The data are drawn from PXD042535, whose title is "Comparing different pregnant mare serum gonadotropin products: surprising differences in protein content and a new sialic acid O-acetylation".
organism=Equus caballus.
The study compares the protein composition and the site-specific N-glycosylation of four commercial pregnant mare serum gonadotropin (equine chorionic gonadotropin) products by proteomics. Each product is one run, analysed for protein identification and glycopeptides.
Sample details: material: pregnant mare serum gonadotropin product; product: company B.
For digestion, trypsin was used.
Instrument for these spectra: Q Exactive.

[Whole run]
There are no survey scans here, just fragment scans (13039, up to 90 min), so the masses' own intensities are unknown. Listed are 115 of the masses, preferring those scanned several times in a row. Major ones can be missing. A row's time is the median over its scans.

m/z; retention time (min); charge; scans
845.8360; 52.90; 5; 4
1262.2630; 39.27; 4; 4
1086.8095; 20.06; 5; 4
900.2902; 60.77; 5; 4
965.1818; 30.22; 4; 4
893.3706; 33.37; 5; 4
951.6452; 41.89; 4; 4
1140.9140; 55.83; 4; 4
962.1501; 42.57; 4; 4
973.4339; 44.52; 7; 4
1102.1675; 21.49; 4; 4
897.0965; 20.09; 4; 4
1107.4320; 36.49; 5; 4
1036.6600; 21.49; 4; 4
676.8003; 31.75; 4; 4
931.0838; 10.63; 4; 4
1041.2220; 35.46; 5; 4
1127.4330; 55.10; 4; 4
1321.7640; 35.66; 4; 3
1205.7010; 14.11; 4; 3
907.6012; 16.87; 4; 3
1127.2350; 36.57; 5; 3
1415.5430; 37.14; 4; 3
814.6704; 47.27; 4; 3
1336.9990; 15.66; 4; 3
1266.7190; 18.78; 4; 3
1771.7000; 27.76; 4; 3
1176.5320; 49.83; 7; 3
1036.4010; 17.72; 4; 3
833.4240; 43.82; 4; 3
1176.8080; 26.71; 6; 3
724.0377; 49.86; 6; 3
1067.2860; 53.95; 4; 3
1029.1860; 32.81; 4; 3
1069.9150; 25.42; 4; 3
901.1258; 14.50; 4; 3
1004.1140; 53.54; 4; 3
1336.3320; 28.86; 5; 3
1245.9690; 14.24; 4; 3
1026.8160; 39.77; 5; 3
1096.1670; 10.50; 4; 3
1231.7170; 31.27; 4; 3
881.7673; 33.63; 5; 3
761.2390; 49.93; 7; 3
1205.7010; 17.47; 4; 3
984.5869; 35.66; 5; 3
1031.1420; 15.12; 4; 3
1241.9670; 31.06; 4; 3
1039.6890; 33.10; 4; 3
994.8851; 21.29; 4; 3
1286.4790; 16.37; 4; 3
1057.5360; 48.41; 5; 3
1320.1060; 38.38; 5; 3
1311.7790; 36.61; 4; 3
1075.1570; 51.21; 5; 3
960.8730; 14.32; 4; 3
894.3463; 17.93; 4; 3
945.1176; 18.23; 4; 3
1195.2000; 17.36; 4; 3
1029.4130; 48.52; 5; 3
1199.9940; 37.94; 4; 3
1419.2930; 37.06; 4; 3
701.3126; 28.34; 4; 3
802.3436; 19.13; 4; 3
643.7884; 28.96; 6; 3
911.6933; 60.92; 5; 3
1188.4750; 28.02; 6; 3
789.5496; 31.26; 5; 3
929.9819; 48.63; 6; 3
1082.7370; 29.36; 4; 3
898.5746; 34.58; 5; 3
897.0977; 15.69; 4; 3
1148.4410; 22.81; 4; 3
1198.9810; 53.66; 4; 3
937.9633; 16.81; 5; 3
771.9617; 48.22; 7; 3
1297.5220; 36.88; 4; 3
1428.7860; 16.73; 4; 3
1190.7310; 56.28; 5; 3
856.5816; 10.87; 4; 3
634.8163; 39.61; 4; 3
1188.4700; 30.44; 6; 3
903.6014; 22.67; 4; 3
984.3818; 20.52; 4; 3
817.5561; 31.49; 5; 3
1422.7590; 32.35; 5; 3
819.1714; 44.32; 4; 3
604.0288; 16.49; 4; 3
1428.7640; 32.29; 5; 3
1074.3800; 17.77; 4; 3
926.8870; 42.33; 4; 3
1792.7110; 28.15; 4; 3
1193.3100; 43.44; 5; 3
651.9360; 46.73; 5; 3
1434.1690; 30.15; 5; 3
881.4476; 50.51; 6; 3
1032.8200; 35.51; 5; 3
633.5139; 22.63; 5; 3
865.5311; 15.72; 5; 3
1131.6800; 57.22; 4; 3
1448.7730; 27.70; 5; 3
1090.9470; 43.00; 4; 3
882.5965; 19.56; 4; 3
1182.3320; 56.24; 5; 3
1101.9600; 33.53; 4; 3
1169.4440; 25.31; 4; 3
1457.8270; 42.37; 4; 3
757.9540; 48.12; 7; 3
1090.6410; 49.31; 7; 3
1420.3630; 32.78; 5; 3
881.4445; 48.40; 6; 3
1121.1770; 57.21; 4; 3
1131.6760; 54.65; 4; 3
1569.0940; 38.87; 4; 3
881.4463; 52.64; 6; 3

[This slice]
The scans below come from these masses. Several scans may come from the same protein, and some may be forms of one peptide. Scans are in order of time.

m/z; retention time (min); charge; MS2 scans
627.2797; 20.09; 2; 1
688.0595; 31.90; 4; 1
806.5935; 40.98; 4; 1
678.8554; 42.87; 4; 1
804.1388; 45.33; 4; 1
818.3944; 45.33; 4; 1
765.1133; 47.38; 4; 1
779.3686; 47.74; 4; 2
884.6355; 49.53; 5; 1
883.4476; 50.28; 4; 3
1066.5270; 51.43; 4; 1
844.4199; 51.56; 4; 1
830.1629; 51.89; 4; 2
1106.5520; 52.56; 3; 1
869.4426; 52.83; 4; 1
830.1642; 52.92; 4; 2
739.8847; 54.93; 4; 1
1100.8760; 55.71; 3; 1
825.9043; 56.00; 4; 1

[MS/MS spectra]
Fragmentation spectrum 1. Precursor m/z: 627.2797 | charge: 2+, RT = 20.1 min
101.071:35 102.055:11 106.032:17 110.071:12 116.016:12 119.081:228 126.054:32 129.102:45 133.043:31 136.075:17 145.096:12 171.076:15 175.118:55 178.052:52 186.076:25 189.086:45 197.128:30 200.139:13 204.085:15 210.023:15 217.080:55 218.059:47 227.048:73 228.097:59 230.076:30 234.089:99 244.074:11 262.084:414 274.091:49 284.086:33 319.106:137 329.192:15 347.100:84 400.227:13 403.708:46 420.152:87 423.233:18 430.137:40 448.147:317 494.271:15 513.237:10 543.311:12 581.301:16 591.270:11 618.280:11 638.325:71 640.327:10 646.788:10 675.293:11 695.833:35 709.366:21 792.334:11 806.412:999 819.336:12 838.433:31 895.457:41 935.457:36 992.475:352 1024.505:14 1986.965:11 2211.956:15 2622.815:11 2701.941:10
Assigned peaks:
806.412 y8
262.084 b2
992.475 y10
448.147 b4
319.106 b3
234.089 a2
420.152 a4
347.100 int C[Carbamidomethyl]GE
638.325 y6
175.118 y1
218.059 int C[Carbamidomethyl]G
403.708 y8++
430.137 b4-H2O
935.457 y9
133.043 C(cam) immonium
709.366 y7
423.233 y3
581.301 y5
494.271 y4
618.280 parent-H2O++
102.055 E immonium
244.074 b2-H2O
Putative IDs:
  TC[Carbamidomethyl]GEPAGSAFTR	0.99
From: CN hydrolase domain-containing protein (A0A9L0RVT4)

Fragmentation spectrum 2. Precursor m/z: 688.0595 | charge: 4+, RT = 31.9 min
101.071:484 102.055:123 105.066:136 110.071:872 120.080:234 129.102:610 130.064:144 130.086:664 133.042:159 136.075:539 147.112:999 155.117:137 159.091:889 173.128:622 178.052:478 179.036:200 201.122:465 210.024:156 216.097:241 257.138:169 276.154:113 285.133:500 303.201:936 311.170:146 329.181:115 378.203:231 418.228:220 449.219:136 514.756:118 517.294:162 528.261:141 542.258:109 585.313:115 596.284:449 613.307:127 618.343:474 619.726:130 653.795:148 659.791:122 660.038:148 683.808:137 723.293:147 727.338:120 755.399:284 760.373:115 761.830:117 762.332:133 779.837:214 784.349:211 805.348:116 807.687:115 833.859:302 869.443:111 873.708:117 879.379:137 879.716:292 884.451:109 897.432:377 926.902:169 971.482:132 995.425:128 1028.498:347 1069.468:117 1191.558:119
Assigned peaks:
147.112 y1
303.201 y3
159.091 W immonium
110.071 H immonium
130.086 y1-NH3
173.128 a2
129.102 y1-H2O
136.075 Y immonium
285.133 int FH
101.071 Q immonium
618.343 y6
201.122 b2
596.284 y11++
897.432 b7
1028.498 y10
833.859 y16++
879.716 y23+++ isotope
755.399 y7
216.097 int SQ
120.080 F immonium
378.203 y7++
418.228 y4
779.837 b13++
257.138 int FH-CO
926.902 y17++
517.294 y5
660.038 y23++++ isotope
653.795 y12++
311.170 b3-H2O
879.379 y23+++
683.808 parent-NH3++++
449.219 b7++
762.332 y14++ isotope
971.482 y9
995.425 y18++
613.307 b5
102.055 E immonium
659.791 y23++++
1191.558 y11
514.756 y10++
761.830 y14++
805.348 y15++
807.687 y21+++
329.181 b3
585.313 a5
760.373 b6
869.443 a7
542.258 b8++
884.451 y8
Putative IDs:
  LSQFHFHWGSTDDYGSEHTVDGVK	0.99
From: Carbonic anhydrase (CA1, F6ZBG0)

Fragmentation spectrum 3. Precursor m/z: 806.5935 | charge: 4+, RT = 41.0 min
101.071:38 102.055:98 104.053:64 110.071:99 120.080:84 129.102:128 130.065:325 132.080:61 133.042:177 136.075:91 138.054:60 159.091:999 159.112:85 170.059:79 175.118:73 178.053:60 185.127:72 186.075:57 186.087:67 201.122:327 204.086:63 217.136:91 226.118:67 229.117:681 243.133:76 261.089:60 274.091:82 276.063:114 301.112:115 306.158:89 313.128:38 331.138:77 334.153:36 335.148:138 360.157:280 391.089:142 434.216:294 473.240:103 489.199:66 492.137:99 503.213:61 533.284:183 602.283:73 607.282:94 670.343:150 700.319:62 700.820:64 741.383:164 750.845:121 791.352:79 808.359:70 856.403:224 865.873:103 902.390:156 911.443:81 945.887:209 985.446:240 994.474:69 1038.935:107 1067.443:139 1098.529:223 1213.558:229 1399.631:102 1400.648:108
Assigned peaks:
159.091 W immonium
229.117 b2
201.122 a2
434.216 y3
360.157 b3
985.446 y8
1213.558 y10
856.403 y7
1098.529 y9
945.887 y15++
533.284 y4
133.042 C(cam) immonium
741.383 y6
902.390 b8
670.343 y5
391.089 int C[Carbamidomethyl]DD
1067.443 y18++
335.148 y2
750.845 y12++
301.112 int DGQ
276.063 int C[Carbamidomethyl]D
1038.935 y17++
865.873 y14++
473.240 b4
1399.631 y11
492.137 int C[Carbamidomethyl]DDT
110.071 H immonium
102.055 E immonium
607.282 y10++
331.138 int WGS
243.133 int LE
602.283 b5
175.118 y1
808.359 y13++
186.087 int GQ
489.199 int MLED
700.820 y11++ isotope
104.053 M immonium
700.319 y11++
503.213 int EMLE
261.089 int EM
101.071 Q immonium
313.128 int WGS-H2O
Putative IDs:
  VEMLEDGQWGSVC[Carbamidomethyl]DDTWDLEDAHVVC[Carbamidomethyl]R selected as M+2	0.98
From: T-cell differentiation antigen CD6 (CD6, A0A9L0RGZ9)

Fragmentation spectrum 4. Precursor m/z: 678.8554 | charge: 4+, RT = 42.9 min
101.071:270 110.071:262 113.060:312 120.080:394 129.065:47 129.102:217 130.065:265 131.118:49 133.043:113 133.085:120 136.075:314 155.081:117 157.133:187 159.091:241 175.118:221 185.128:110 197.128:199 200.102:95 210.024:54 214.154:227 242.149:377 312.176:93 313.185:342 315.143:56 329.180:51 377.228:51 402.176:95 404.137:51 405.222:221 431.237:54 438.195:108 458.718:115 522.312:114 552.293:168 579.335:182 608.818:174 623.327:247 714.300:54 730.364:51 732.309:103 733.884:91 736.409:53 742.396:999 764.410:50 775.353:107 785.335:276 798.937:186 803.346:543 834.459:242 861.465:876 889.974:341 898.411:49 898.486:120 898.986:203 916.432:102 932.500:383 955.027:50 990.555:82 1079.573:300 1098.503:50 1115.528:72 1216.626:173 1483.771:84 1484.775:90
Assigned peaks:
742.396 y14++
861.465 y8
803.346 b7
120.080 F immonium
932.500 y9
242.149 b2
313.185 int AIQ
889.974 y17-NH3++
1079.573 y10
785.335 b7-H2O
101.071 a1
110.071 H immonium
623.327 int PGLHFA
834.459 y16++
159.091 W immonium
214.154 a2
175.118 y1
405.222 int PGLH
898.986 y17++ isotope
157.133 int AI-CO
798.937 y15++
579.335 y5
608.818 y11++
1216.626 y11
552.293 int PGLHF
898.486 y17++
155.081 int PG
522.312 y4
133.043 C(cam) immonium
185.128 int AI
775.353 a7
732.309 b6
916.432 b8
200.102 int QA
312.176 y2
733.884 y14-NH3++
1484.775 y14 isotope
1483.771 y14
990.555 y19++
1115.528 b10
315.143 int GWA
431.237 y8++
714.300 b6-H2O
329.180 b3
404.137 int C[Carbamidomethyl]GW
764.410 y7
1098.503 b10-NH3
955.027 y18++
898.411 b8-H2O
Putative IDs:
  QLSC[Carbamidomethyl]GWAIQALPGLHFAPGQGPIHR selected as M+1	0.99
From: T-cell differentiation antigen CD6 (CD6, A0A9L0RGZ9)

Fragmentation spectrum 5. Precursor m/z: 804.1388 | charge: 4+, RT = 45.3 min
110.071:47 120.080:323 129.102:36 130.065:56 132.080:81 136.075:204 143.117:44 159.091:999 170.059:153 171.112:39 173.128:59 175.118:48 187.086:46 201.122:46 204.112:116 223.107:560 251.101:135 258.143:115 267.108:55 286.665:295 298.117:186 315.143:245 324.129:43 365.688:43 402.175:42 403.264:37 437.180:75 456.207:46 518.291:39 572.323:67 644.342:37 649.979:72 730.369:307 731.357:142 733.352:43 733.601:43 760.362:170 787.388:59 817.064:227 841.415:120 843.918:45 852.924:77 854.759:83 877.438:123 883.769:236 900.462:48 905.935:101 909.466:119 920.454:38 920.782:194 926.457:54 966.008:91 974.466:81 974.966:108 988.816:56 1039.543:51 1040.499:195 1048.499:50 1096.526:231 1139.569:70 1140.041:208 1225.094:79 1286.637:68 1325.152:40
Assigned peaks:
159.091 W immonium
223.107 a2
120.080 F immonium
286.665 y5++
315.143 int WQ
883.769 y24+++
1096.526 y19++
817.064 y22+++
1140.041 y20++
136.075 Y immonium
760.362 y20+++
731.357 y19+++
251.101 b2
841.415 y15++
258.143 int SLG
974.966 y17++ isotope
905.935 y16++
854.759 y23+++
974.466 y17++
1225.094 y22++
437.180 b3
649.979 y17+++
572.323 y5
173.128 int SL-CO
267.108 int HE
926.457 y25+++
175.118 y1
110.071 H immonium
201.122 int SL
143.117 int LG-CO
402.175 int WQS
1325.152 y24++
171.112 int LG
Putative IDs:
  SYWQSLGISPFHEYAEVVFTANDSGPRR	0.90
From: Transthyretin (TTR, F6UL68)

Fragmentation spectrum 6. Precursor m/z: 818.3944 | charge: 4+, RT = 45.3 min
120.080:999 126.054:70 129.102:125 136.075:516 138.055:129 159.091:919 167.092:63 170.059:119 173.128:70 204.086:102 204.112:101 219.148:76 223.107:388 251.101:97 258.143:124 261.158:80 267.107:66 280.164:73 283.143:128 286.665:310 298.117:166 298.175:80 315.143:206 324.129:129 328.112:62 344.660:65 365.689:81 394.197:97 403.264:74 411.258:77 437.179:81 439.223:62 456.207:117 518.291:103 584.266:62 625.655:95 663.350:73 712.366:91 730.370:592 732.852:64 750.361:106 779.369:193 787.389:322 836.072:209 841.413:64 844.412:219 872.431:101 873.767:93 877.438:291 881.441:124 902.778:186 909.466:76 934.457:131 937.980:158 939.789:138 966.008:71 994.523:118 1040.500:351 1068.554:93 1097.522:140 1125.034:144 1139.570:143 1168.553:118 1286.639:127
Assigned peaks:
120.080 F immonium
159.091 W immonium
136.075 Y immonium
223.107 a2
286.665 y5++
836.072 y22+++
315.143 int WQ
779.369 y20+++
902.778 y24+++
1125.034 y19++
324.129 int H[Carbamidomethyl]E
258.143 int SLG
1168.553 y20++
750.361 y19+++
872.431 y8
251.101 b2
873.767 y23+++
437.179 b3
298.175 int ISP
280.164 int ISP-H2O
841.413 y15++
Putative IDs:
  SYWQSLGISPFH[Carbamidomethyl]EYAEVVFTANDSGPRR	0.20
  SYWQSLGISPFHE[Carbamidomethyl]YAEVVFTANDSGPRR	0.15
  none of these	0.65
Positional isomers that this scan does not fully resolve.
From: Transthyretin (TTR, F6UL68), if the peptide is right

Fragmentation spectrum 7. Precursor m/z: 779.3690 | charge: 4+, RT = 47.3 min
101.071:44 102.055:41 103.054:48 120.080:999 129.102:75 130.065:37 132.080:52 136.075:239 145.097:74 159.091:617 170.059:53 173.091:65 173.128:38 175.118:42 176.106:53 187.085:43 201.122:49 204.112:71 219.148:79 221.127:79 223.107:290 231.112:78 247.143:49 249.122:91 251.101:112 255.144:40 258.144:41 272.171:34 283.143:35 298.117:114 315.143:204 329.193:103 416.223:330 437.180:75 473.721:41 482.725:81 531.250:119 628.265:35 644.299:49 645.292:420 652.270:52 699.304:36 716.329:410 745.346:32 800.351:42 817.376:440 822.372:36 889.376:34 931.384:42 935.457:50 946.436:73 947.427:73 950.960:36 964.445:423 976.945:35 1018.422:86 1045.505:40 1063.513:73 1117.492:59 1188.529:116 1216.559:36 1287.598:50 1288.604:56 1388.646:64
Relative to scan 5, this peptide measures about 99.08 Da lighter. Shared peaks include that scan's b2, b3 and y1.
Assigned peaks:
120.080 F immonium
159.091 W immonium
817.376 y8
964.445 y9
645.292 y6
716.329 y7
416.223 y4
223.107 a2
136.075 Y immonium
315.143 int WQ
531.250 y5
251.101 b2
329.193 y3
249.122 int FT
482.725 y9++
219.148 int VF-CO
221.127 int FT-CO
231.112 int FT-H2O
437.180 b3
145.097 int TA-CO
1063.513 y10
946.436 y9-H2O
173.091 int TA
652.270 b5
935.457 b8
201.122 int SL
247.143 int VF
101.071 Q immonium
175.118 y1
800.351 y8-NH3
473.721 y9-H2O++
102.055 E immonium
258.144 int SLG
255.144 y2-NH3
1045.505 y10-H2O
173.128 int SL-CO
699.304 y7-NH3
822.372 b7
976.945 b16++
628.265 y6-NH3
272.171 y2
Putative IDs:
  SYWQSLGISPFH[Carbamidomethyl]EYAEVVFTANDSGPR	0.55
  SYWQSLGISPFHEYAE[Carbamidomethyl]VVFTANDSGPR	0.05
  SYWQSLGISPFHE[Carbamidomethyl]YAEVVFTANDSGPR	0.05
  none of these	0.35
Positional isomers that this scan does not fully resolve.
From: Transthyretin (TTR, F6UL68), if the peptide is right

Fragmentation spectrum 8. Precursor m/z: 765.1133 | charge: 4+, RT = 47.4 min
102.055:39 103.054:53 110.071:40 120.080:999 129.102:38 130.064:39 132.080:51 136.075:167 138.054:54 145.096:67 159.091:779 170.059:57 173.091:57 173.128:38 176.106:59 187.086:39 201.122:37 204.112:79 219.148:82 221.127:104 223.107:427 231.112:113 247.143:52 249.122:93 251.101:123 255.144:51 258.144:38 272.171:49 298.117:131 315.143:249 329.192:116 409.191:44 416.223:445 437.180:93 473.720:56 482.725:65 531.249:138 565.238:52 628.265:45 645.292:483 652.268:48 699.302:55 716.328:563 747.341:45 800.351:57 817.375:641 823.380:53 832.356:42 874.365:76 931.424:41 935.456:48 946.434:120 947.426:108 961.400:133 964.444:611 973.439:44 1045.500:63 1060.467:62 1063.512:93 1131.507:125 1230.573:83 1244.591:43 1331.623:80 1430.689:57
Compared with scan 5, this peptide measures about 156.10 Da lighter. The peaks in common include that scan's b2 and b3. Moved by the same mass: that scan's y5 to 416.223 (y4 here).
Assigned peaks:
120.080 F immonium
159.091 W immonium
817.375 y8
964.444 y9
716.328 y7
645.292 y6
416.223 y4
223.107 a2
315.143 int WQ
136.075 Y immonium
531.249 y5
251.101 b2
946.434 y9-H2O
329.192 y3
231.112 int FT-H2O
947.426 y9-NH3
221.127 int FT-CO
1063.512 y10
249.122 int FT
437.180 b3
219.148 int VF-CO
145.096 int TA-CO
482.725 y9++
1045.500 y10-H2O
800.351 y8-NH3
173.091 int TA
473.720 y9-H2O++
699.302 y7-NH3
247.143 int VF
565.238 b4
255.144 y2-NH3
272.171 y2
935.456 b8
652.268 b5
747.341 b6-H2O
628.265 y6-NH3
409.191 y8++
110.071 H immonium
102.055 E immonium
258.144 int SLG
173.128 int SL-CO
201.122 int SL
Putative IDs:
  SYWQSLGISPFHEYAEVVFTANDSGPR	0.99
From: Transthyretin (TTR, F6UL68)

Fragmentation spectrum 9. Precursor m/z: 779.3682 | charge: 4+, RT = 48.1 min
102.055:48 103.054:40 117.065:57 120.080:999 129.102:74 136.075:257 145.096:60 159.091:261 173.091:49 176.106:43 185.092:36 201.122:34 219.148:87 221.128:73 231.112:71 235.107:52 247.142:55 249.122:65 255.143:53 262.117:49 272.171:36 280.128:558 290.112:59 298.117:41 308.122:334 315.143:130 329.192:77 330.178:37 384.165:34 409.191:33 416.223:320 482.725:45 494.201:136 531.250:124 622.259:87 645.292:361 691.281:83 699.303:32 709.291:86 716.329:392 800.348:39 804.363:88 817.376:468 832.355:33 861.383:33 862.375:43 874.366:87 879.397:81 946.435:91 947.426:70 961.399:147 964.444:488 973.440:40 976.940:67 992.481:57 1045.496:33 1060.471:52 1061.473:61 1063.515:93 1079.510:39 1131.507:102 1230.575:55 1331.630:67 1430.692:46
Compared with scan 8, this peptide measures about 57.02 Da heavier. Recurring here: scan 8's y5, y6, y7, y8, y8++, y9, y9++ and y10. Shifted by that mass: scan 8's b2 to 308.122, b3 to 494.201, b4 to 622.259, b5 to 709.291, b8 to 992.481.
Assigned peaks:
120.080 F immonium
280.128 a2
964.444 y9
817.376 y8
716.329 y7
645.292 y6
308.122 b2
416.223 y4
159.091 W immonium
136.075 Y immonium
494.201 b3
315.143 int WQ
531.250 y5
1063.515 y10
946.435 y9-H2O
804.363 b6-H2O
219.148 int VF-CO
622.259 b4
709.291 b5
691.281 b5-H2O
879.397 b7
329.192 y3
221.128 int FT-CO
231.112 int FT-H2O
947.426 y9-NH3
976.940 b16++
249.122 int FT
145.096 int TA-CO
290.112 b2-H2O
992.481 b8
117.065 a1
247.142 int VF
255.143 y2-NH3
235.107 int YA
173.091 int TA
102.055 E immonium
482.725 y9++
862.375 b7-NH3
1079.510 b9
800.348 y8-NH3
185.092 int SP
272.171 y2
201.122 int SL
1045.496 y10-H2O
409.191 y8++
861.383 b7-H2O
699.303 y7-NH3
Putative IDs:
  [Carbamidomethyl]-SYWQSLGISPFHEYAEVVFTANDSGPR	0.70
  none of these	0.30
From: Transthyretin (TTR, F6UL68), if the peptide is right

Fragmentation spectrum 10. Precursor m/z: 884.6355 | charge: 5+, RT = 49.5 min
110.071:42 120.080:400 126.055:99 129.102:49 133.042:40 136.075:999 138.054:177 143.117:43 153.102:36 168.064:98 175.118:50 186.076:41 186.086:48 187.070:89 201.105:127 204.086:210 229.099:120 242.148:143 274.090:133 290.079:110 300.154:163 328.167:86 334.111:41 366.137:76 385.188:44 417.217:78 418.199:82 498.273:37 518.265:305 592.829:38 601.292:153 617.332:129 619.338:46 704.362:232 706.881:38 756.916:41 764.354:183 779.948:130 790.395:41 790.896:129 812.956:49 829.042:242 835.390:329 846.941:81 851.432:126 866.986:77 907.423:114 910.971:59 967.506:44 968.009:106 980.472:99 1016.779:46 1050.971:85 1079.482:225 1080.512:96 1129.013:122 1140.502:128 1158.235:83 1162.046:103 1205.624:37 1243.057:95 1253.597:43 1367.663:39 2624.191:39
Assigned peaks:
136.075 Y immonium
120.080 F immonium
835.390 b7
764.354 b6
601.292 b5
242.148 int ALG
907.423 y7
1162.046 b21++
1080.512 b20++
418.199 b7++
846.941 y13++
910.971 y14++
175.118 y1
619.338 y5
967.506 y15++
110.071 H immonium
790.395 y12++
133.042 C(cam) immonium
1205.624 y9
Putative IDs:
  RTDEVYALGAFDGLHTVEGQYYLQIC[Carbamidomethyl]TLLK[Carbamidomethyl]C[Carbamidomethyl]QTTELR	0.35
  none of these	0.65
From: CN hydrolase domain-containing protein (A0A9L0RVT4), if the peptide is right

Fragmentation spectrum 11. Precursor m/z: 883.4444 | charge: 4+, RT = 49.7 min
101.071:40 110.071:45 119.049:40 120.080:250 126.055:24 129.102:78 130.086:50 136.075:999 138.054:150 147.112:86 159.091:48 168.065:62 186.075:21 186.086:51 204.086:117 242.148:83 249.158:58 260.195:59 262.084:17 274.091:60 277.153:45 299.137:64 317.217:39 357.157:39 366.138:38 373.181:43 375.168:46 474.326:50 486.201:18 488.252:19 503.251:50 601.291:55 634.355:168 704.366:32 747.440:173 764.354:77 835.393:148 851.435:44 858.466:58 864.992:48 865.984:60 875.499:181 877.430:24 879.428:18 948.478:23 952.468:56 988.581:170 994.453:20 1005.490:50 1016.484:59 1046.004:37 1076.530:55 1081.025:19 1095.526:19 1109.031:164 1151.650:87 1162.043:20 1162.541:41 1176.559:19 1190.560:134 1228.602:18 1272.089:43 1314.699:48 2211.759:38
Assigned peaks:
136.075 Y immonium
120.080 F immonium
875.499 y7
747.440 y6
988.581 y8
634.355 y5
1109.031 b20++
835.393 b7
1190.560 b21++
1151.650 y9
147.112 y1
242.148 int LQ
129.102 y1-H2O
764.354 b6
260.195 y2
1016.484 b18++
858.466 y7-NH3
249.158 int YL-CO
601.291 b5
1076.530 b10
186.086 int GQ
1005.490 b9
474.326 y4
130.086 y1-NH3
503.251 b9++
1314.699 y10
375.168 int IC[Carbamidomethyl]T
110.071 H immonium
277.153 int YL
1272.089 b22++
373.181 b3
101.071 Q immonium
357.157 int IC[Carbamidomethyl]T-H2O
948.478 b8
488.252 int IC[Carbamidomethyl]TL
262.084 int C[Carbamidomethyl]T
Putative IDs:
  RTDEVYALGAFDGLH[Carbamidomethyl]TVEGQYYLQIC[Carbamidomethyl]TLLK	0.60
  RTDEVYALGAFD[Carbamidomethyl]GLHTVEGQYYLQIC[Carbamidomethyl]TLLK	0.10
  RTDEVYALGAFDGLHTVE[Carbamidomethyl]GQYYLQIC[Carbamidomethyl]TLLK	0.05
  none of these	0.25
Positional isomers that this scan does not fully resolve.
From: CN hydrolase domain-containing protein (A0A9L0RVT4), if the peptide is right

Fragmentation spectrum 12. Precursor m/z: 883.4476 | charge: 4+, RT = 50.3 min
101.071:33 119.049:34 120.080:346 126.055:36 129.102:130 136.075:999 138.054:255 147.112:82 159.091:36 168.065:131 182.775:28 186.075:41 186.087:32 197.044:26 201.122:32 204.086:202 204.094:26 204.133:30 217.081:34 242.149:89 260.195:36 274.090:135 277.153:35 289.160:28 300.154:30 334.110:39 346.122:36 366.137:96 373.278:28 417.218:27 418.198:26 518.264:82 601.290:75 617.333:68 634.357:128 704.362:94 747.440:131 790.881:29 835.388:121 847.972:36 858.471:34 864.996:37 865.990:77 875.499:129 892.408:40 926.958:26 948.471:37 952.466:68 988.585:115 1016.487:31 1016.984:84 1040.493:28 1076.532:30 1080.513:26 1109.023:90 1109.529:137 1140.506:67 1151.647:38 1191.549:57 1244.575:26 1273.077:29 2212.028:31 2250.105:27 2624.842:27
Assigned peaks:
136.075 Y immonium
120.080 F immonium
1109.529 b20++ isotope
747.440 y6
129.102 y1-H2O
875.499 y7
634.357 y5
835.388 b7
988.585 y8
1109.023 b20++
242.149 int LQ
147.112 y1
601.290 b5
617.333 y5-NH3
1151.647 y9
948.471 b8
346.122 int TDE
260.195 y2
277.153 int YL
217.081 int TD
858.471 y7-NH3
101.071 Q immonium
186.087 int GQ
201.122 int TV
1016.487 b18++
1076.532 b10
373.278 y3
418.198 b7++
Putative IDs:
  RTDEVYALGAFDGLH[Carbamidomethyl]TVEGQYYLQIC[Carbamidomethyl]TLLK	0.30
  none of these	0.70
From: CN hydrolase domain-containing protein (A0A9L0RVT4), if the peptide is right

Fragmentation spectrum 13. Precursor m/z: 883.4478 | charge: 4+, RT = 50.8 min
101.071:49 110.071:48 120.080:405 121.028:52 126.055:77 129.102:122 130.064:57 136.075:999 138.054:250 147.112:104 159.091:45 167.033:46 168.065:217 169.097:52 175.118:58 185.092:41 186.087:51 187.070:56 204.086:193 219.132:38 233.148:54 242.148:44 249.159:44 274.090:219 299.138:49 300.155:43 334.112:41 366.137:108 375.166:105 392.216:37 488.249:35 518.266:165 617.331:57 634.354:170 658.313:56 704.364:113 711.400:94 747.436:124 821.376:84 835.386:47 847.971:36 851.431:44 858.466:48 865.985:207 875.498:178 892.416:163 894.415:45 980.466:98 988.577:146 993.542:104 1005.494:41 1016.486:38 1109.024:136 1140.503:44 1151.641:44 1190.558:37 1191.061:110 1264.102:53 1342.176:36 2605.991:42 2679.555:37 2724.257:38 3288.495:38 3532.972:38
Assigned peaks:
136.075 Y immonium
120.080 F immonium
875.498 y7
634.354 y5
892.416 b7
988.577 y8
1109.024 b20++
747.436 y6
129.102 y1-H2O
375.166 int IC[Carbamidomethyl]T
147.112 y1
821.376 b6
617.331 y5-NH3
187.070 int EG
658.313 b5
186.087 int GQ
101.071 Q immonium
110.071 H immonium
858.466 y7-NH3
242.148 int LQ
1151.641 y9
1005.494 b8
1016.486 b18++
1190.558 b21++
488.249 int IC[Carbamidomethyl]TL
Putative IDs:
  [Carbamidomethyl]-RTDEVYALGAFDGLHTVEGQYYLQIC[Carbamidomethyl]TLLK	0.25
  RTD[Carbamidomethyl]EVYALGAFDGLHTVEGQYYLQIC[Carbamidomethyl]TLLK	0.05
  RTDE[Carbamidomethyl]VYALGAFDGLHTVEGQYYLQIC[Carbamidomethyl]TLLK	0.05
  none of these	0.65
Positional isomers that this scan does not fully resolve.
From: CN hydrolase domain-containing protein (A0A9L0RVT4), if the peptide is right

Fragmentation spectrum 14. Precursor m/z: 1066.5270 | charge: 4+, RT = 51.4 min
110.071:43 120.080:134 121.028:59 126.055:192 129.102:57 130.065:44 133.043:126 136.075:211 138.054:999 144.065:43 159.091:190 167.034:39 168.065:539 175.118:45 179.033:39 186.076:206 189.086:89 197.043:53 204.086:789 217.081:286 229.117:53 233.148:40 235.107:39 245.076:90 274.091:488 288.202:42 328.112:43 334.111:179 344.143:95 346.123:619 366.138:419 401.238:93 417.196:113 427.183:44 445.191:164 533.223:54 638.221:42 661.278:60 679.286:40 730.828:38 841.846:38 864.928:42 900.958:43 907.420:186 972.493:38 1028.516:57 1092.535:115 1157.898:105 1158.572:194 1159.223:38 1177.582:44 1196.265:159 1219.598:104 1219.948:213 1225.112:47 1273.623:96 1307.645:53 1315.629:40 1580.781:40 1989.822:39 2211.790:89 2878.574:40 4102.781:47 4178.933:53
Assigned peaks:
346.123 b3
217.081 b2
136.075 Y immonium
907.420 y7
445.191 b4
120.080 F immonium
133.043 C(cam) immonium
1092.535 y8
417.196 a4
1157.898 y29+++
1273.623 y32+++
344.143 int DEV
189.086 a2
661.278 b6-H2O
175.118 y1
427.183 b4-H2O
110.071 H immonium
328.112 b3-H2O
288.202 y2
679.286 b6
Putative IDs:
  TDEVYALGAFDGLHTVEGQYYLQIC[Carbamidomethyl]TLLK[Carbamidomethyl]C[Carbamidomethyl]QTTELR	0.35
  none of these	0.65
From: CN hydrolase domain-containing protein (A0A9L0RVT4), if the peptide is right

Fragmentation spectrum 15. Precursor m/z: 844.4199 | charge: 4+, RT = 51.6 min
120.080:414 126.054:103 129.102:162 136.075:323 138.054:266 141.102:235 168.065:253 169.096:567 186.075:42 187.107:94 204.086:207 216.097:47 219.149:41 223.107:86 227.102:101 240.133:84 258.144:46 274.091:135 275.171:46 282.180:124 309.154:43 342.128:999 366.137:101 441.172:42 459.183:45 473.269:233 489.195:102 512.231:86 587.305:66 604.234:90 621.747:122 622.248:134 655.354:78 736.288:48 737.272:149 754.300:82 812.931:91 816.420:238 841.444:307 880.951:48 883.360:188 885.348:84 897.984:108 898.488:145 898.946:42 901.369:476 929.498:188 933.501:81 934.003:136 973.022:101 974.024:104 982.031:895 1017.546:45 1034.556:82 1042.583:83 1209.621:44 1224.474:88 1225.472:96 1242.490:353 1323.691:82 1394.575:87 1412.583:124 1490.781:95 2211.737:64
Assigned peaks:
342.128 int PED
982.031 y19++
169.096 int AP
901.369 b7
120.080 F immonium
1242.490 b10
136.075 Y immonium
841.444 y16++
816.420 y8
141.102 int AP-CO
473.269 y4
929.498 y9
883.360 b7-H2O
129.102 y1-H2O
737.272 b6-NH3
898.488 y17++ isotope
934.003 y18++ isotope
622.248 b5-NH3
282.180 int PAL
1412.583 b12
897.984 y17++
489.195 int DFPE
227.102 int PE
973.022 y19-H2O++
1225.472 b10-NH3
812.931 y15++
1224.474 b10-H2O
1394.575 b12-H2O
512.231 int PEDVA
240.133 int APA
1042.583 y10
1323.691 y12
754.300 b6
933.501 y18++
587.305 y5
736.288 b6-H2O
216.097 int TN
258.144 y2-NH3
275.171 y2
1017.546 y20++
459.183 b4-NH3
Putative IDs:
  QPYSYDFPEDVAPALGTSLSH[Carbamidomethyl]LLGATNPTQK	0.75
  none of these	0.25
From: C3/C5 convertase (C2, A0A3Q2HC43), if the peptide is right

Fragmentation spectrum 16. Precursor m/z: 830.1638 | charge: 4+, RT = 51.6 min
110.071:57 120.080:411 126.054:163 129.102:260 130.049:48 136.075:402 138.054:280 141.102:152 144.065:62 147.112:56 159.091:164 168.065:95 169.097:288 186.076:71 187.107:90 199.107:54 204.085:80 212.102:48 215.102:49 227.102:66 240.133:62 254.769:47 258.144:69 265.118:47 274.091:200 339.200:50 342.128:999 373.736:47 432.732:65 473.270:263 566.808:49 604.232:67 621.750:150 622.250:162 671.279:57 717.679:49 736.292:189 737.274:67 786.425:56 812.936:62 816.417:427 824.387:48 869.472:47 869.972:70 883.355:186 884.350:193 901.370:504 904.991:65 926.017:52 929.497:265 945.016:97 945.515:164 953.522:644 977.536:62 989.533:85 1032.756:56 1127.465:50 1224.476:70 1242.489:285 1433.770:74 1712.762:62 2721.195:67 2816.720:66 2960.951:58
Assigned peaks:
342.128 int PED
953.522 y19++
901.370 b7
816.417 y8
120.080 F immonium
136.075 Y immonium
169.097 int AP
1242.489 b10
929.497 y9
473.270 y4
129.102 y1-H2O
884.350 b7-NH3
736.292 b6-H2O
883.355 b7-H2O
945.515 y19-NH3++ isotope
622.250 b5-NH3
141.102 int AP-CO
945.016 y19-NH3++
187.107 int DV-CO
869.972 y17++ isotope
1224.476 b10-H2O
258.144 y2-NH3
737.274 b6-NH3
227.102 int PE
904.991 y18++
240.133 int APA
812.936 y16++
110.071 H immonium
147.112 y1
199.107 int PT
1127.465 b9
339.200 int VAPA
215.102 int DV
212.102 int NP
869.472 y17++
Putative IDs:
  QPYSYDFPEDVAPALGTSLSHLLGATNPTQK	0.90
From: C3/C5 convertase (C2, A0A3Q2HC43)

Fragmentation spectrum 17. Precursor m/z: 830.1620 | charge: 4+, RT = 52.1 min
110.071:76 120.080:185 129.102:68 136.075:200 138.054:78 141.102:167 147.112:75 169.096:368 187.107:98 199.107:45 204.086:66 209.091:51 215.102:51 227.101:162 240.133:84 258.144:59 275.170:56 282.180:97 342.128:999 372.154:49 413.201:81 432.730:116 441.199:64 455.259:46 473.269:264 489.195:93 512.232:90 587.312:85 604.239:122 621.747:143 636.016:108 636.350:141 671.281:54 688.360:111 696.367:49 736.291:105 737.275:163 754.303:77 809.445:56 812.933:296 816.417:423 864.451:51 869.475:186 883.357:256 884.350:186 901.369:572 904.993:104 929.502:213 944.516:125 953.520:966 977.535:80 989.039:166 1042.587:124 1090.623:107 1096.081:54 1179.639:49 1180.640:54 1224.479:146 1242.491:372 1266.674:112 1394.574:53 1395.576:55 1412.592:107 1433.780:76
The same precursor as scan 16. Recurring here: that scan's y1, y4, y8, y9, y16++, y17++, y18++ and y19++.
Assigned peaks:
342.128 int PED
953.520 y19++
901.369 b7
816.417 y8
1242.491 b10
169.096 int AP
812.933 y16++
473.269 y4
883.357 b7-H2O
929.502 y9
136.075 Y immonium
869.475 y17++
884.350 b7-NH3
120.080 F immonium
141.102 int AP-CO
989.039 y20++
737.275 b6-NH3
227.101 int PE
1224.479 b10-H2O
636.350 y19+++ isotope
944.516 y19-H2O++
1042.587 y10
1266.674 y12
688.360 y6
636.016 y19+++
1412.592 b12
736.291 b6-H2O
904.993 y18++
187.107 int DV-CO
282.180 int PAL
489.195 int DFPE
512.232 int PEDVA
587.312 y5
240.133 int APA
754.303 b6
110.071 H immonium
147.112 y1
129.102 y1-H2O
441.199 int PEDV
258.144 y2-NH3
275.170 y2
1395.576 b12-NH3
1096.081 y22++
1180.640 y11 isotope
1394.574 b12-H2O
215.102 int DV
209.091 b2-NH3
372.154 b3-NH3
1179.639 y11
455.259 y4-H2O
199.107 int PT
Putative IDs:
  QPYSYDFPEDVAPALGTSLSHLLGATNPTQK	0.99
From: C3/C5 convertase (C2, A0A3Q2HC43)

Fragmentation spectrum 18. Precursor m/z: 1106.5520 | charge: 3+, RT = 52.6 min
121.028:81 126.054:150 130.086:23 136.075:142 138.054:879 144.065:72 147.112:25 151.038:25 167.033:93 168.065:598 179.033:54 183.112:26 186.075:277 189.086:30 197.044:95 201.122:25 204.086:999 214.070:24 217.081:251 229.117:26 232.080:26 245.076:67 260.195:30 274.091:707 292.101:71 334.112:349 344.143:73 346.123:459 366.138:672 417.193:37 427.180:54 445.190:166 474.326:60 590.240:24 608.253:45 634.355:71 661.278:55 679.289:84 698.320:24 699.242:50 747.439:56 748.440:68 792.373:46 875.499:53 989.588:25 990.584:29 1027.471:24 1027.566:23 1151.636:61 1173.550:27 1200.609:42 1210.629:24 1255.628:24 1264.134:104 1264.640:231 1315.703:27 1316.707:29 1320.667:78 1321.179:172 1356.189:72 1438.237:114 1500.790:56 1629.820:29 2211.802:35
Assigned peaks:
346.123 b3
217.081 b2
445.190 b4
136.075 Y immonium
679.289 b6
344.143 int DEV
634.355 y5
1151.636 y9
474.326 y4
747.439 y6
661.278 b6-H2O
427.180 b4-H2O
875.499 y7
792.373 b7
608.253 b5
417.193 a4
189.086 a2
260.195 y2
147.112 y1
590.240 b5-H2O
130.086 y1-NH3
Putative IDs:
  TDEVYALGAFDGLHTVEGQYYLQIC[Carbamidomethyl]TLLK	0.90
From: CN hydrolase domain-containing protein (A0A9L0RVT4)

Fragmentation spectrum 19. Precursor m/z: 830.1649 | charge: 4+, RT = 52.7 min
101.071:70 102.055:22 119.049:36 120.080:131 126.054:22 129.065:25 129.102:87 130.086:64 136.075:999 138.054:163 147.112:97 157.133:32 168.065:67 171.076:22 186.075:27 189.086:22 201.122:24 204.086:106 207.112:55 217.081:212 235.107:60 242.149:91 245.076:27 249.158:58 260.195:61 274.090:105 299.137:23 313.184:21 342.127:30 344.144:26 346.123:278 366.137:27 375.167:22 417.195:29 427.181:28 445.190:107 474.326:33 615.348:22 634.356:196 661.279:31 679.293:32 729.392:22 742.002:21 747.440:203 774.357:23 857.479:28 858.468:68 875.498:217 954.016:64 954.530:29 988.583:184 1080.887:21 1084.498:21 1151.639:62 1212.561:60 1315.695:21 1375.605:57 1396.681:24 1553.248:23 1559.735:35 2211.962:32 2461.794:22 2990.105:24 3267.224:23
Same neutral mass as scan 18, at another charge and at about the same time. Shared peaks include that scan's b6, y1, y2, y4, y5, y6, y7 and y9.
Assigned peaks:
136.075 Y immonium
346.123 b3
875.498 y7
217.081 b2
747.440 y6
634.356 y5
988.583 y8
120.080 F immonium
445.190 b4
147.112 y1
242.149 int LQ
129.102 y1-H2O
101.071 Q immonium
858.468 y7-NH3
130.086 y1-NH3
1151.639 y9
260.195 y2
235.107 int YA
207.112 int YA-CO
474.326 y4
679.293 b6
661.279 b6-H2O
417.195 a4
427.181 b4-H2O
857.479 y7-H2O
245.076 int DE
344.144 int DEV
129.065 int GA
201.122 int TV
774.357 b7-H2O
189.086 a2
102.055 E immonium
375.167 int IC[Carbamidomethyl]T
313.184 int ALGA
Putative IDs:
  TDEVYALGAFDGLHTVEGQYYLQIC[Carbamidomethyl]TLLK	0.90
From: CN hydrolase domain-containing protein (A0A9L0RVT4)

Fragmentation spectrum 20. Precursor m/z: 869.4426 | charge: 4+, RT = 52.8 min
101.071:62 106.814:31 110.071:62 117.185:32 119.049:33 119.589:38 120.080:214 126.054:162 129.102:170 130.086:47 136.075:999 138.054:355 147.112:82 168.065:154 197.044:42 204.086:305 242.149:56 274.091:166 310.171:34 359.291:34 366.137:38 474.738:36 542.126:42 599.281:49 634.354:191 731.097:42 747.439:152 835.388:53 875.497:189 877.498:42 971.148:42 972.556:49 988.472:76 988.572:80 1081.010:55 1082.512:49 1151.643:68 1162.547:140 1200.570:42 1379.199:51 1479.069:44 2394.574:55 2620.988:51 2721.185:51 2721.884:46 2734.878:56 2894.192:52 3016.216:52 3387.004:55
Relative to scan 18, this peptide measures about 157.11 Da heavier. Shared peaks include that scan's y1, y5, y6, y7 and y9.
Assigned peaks:
136.075 Y immonium
120.080 F immonium
634.354 y5
875.497 y7
129.102 y1-H2O
747.439 y6
1162.547 b21++
147.112 y1
988.572 y8
988.472 b9-NH3
1151.643 y9
110.071 H immonium
101.071 Q immonium
242.149 int LQ
1081.010 b20++
835.388 b7
130.086 y1-NH3
474.738 b8++
Putative IDs:
  RTDEVYALGAFDGLHTVEGQ[Deamidated]YYLQIC[Carbamidomethyl]TLLK	0.50
  RTDEVYALGAFDGLHTVEGQYYLQIC[Carbamidomethyl]TLLK selected as M+1	0.35
Either deamidation, or the instrument picked a heavier isotope.
From: CN hydrolase domain-containing protein (A0A9L0RVT4)

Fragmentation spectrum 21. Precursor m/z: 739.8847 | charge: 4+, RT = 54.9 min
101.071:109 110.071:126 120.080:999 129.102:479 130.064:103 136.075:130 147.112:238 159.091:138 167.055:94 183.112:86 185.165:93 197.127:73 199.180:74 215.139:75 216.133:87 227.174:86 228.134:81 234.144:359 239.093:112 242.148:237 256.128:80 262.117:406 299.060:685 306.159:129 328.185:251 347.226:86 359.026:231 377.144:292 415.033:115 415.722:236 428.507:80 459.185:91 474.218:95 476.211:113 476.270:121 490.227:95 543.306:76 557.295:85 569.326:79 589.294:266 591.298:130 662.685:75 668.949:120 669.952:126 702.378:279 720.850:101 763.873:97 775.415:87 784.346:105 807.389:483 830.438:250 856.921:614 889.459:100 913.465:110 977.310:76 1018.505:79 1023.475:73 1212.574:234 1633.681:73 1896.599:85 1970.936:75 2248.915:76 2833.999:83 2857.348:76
Assigned peaks:
120.080 F immonium
856.921 y16++
807.389 y15++
129.102 y1-H2O
262.117 b2
234.144 y2
377.144 b3
702.378 b6
589.294 b5
328.185 int DVL
830.438 b7
147.112 y1
242.148 int LQ
1212.574 y11
591.298 y5
110.071 H immonium
476.270 y4
476.211 b4
913.465 y17++
101.071 Q immonium
889.459 y8
763.873 y14++
459.185 b4-NH3
775.415 y7
216.133 y2-H2O
227.174 int LL
347.226 y3
228.134 int VQ
1018.505 y9
215.139 int TL
199.180 int LL-CO
197.127 int TL-H2O
Putative IDs:
  FNDVLLQLSTLVSSVQGHENAIDEISK	0.99
From: Macrophage scavenger receptor 1 (MSR1, A0A3Q2HSD0)

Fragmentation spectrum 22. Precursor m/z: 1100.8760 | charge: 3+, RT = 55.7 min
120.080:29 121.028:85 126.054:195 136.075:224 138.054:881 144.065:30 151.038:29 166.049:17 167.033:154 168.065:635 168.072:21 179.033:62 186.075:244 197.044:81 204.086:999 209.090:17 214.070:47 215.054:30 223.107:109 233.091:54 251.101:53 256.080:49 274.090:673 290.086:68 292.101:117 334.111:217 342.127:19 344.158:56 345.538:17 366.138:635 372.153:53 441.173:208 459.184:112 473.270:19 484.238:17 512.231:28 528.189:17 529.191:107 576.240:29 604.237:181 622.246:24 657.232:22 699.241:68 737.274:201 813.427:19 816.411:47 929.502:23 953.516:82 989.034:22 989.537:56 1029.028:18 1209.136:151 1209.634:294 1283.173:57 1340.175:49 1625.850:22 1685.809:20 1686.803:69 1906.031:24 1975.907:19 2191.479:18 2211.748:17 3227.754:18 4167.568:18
Against scan 17, this peptide measures about 17.01 Da lighter. Shared peaks include that scan's y4, y8, y9, y19++ and y20++. Moved by the same mass: scan 17's b6 to 737.274.
Assigned peaks:
1209.634 y24++ isotope
136.075 Y immonium
441.173 b4-H2O
737.274 b6
604.237 b5-H2O
1209.136 y24++
459.184 b4
953.516 y19++
344.158 a3
372.153 b3
1340.175 y26++
816.411 y8
120.080 F immonium
622.246 b5
1906.031 y19
929.502 y9
989.034 y20++
473.270 y4
209.090 b2
Putative IDs:
  [Gln->pyro-Glu]-QPYSYDFPEDVAPALGTSLSHLLGATNPTQK	0.90
From: C3/C5 convertase (C2, A0A3Q2HC43)

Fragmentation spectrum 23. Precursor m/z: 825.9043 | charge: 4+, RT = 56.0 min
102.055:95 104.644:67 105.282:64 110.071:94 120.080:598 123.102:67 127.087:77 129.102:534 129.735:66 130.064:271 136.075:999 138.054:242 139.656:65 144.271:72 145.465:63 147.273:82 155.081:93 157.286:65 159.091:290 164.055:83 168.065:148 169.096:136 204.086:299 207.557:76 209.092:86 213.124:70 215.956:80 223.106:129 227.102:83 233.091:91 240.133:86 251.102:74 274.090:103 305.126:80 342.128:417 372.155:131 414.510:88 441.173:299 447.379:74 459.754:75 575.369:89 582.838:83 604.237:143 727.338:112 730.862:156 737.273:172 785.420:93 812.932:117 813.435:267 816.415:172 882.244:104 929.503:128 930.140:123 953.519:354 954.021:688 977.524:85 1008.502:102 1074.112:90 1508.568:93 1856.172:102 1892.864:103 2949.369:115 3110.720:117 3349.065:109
The same neutral mass as scan 22, at another charge and at about the same time. Shared peaks include that scan's b2, b3, b6, y8, y9 and y19++.
Assigned peaks:
136.075 Y immonium
954.021 y19++ isotope
120.080 F immonium
129.102 y1-H2O
342.128 int PED
953.519 y19++
441.173 b4-H2O
816.415 y8
737.273 b6
604.237 b5-H2O
372.155 b3
929.503 y9
812.932 y16++
102.055 E immonium
110.071 H immonium
209.092 b2
240.133 int APA
Putative IDs:
  [Gln->pyro-Glu]-QPYSYDFPEDVAPALGTSLSHLLGATNPTQK	0.60
  none of these	0.40
From: C3/C5 convertase (C2, A0A3Q2HC43), if the peptide is right

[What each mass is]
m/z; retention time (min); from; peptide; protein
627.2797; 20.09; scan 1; TC[Carbamidomethyl]GEPAGSAFTR; CN hydrolase domain-containing protein (A0A9L0RVT4)
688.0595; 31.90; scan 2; LSQFHFHWGSTDDYGSEHTVDGVK; CA1
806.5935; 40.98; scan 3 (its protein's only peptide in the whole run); VEMLEDGQWGSVC[Carbamidomethyl]DDTWDLEDAHVVC[Carbamidomethyl]R selected as M+2; CD6 (rests on one peptide)
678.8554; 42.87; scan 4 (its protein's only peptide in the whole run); QLSC[Carbamidomethyl]GWAIQALPGLHFAPGQGPIHR selected as M+1; CD6 (rests on one peptide)
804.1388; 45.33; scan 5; SYWQSLGISPFHEYAEVVFTANDSGPRR; TTR
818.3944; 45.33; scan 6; SYWQSLGISPFH[Carbamidomethyl]EYAEVVFTANDSGPRR (only a guess); TTR, if the peptide is right
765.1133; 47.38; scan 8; SYWQSLGISPFHEYAEVVFTANDSGPR; TTR
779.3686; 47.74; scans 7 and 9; [Carbamidomethyl]-SYWQSLGISPFHEYAEVVFTANDSGPR (uncertain); TTR, if the peptide is right
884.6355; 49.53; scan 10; RTDEVYALGAFDGLHTVEGQYYLQIC[Carbamidomethyl]TLLK[Carbamidomethyl]C[Carbamidomethyl]QTTELR (only a guess); CN hydrolase domain-containing protein (A0A9L0RVT4), if the peptide is right
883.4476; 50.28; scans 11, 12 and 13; RTDEVYALGAFDGLH[Carbamidomethyl]TVEGQYYLQIC[Carbamidomethyl]TLLK (uncertain); CN hydrolase domain-containing protein (A0A9L0RVT4), if the peptide is right
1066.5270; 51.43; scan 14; TDEVYALGAFDGLHTVEGQYYLQIC[Carbamidomethyl]TLLK[Carbamidomethyl]C[Carbamidomethyl]QTTELR (only a guess); CN hydrolase domain-containing protein (A0A9L0RVT4), if the peptide is right
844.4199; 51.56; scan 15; QPYSYDFPEDVAPALGTSLSH[Carbamidomethyl]LLGATNPTQK (uncertain); C3/C5 convertase (A0A3Q2HC43), if the peptide is right
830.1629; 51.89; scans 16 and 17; QPYSYDFPEDVAPALGTSLSHLLGATNPTQK; C3/C5 convertase (A0A3Q2HC43)
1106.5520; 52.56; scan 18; TDEVYALGAFDGLHTVEGQYYLQIC[Carbamidomethyl]TLLK; CN hydrolase domain-containing protein (A0A9L0RVT4)
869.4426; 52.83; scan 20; RTDEVYALGAFDGLHTVEGQ[Deamidated]YYLQIC[Carbamidomethyl]TLLK (uncertain); CN hydrolase domain-containing protein (A0A9L0RVT4)
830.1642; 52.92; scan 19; TDEVYALGAFDGLHTVEGQYYLQIC[Carbamidomethyl]TLLK; CN hydrolase domain-containing protein (A0A9L0RVT4)
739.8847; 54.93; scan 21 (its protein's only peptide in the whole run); FNDVLLQLSTLVSSVQGHENAIDEISK; MSR1 (rests on one peptide)
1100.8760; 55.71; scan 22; [Gln->pyro-Glu]-QPYSYDFPEDVAPALGTSLSHLLGATNPTQK; C3/C5 convertase (A0A3Q2HC43)
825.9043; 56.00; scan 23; [Gln->pyro-Glu]-QPYSYDFPEDVAPALGTSLSHLLGATNPTQK (uncertain); C3/C5 convertase (A0A3Q2HC43), if the peptide is right

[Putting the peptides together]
- Scans 1, 18, 19 and 20: 3 peptides of CN hydrolase domain-containing protein (A0A9L0RVT4). These scans cover residues 378-407 and 415-426 of its 499 residues. Scans 10, 11, 12, 13 and 14 may belong here too.
- Scans 3 and 4: 2 peptides of T-cell differentiation antigen CD6 (CD6, A0A9L0RGZ9). These scans cover residues 183-234 of its 678 residues.
- Scans 5 and 8: 2 peptides of Transthyretin (TTR, F6UL68). These scans cover residues 97-124 of its 147 residues. Scans 6, 7 and 9 may belong here too.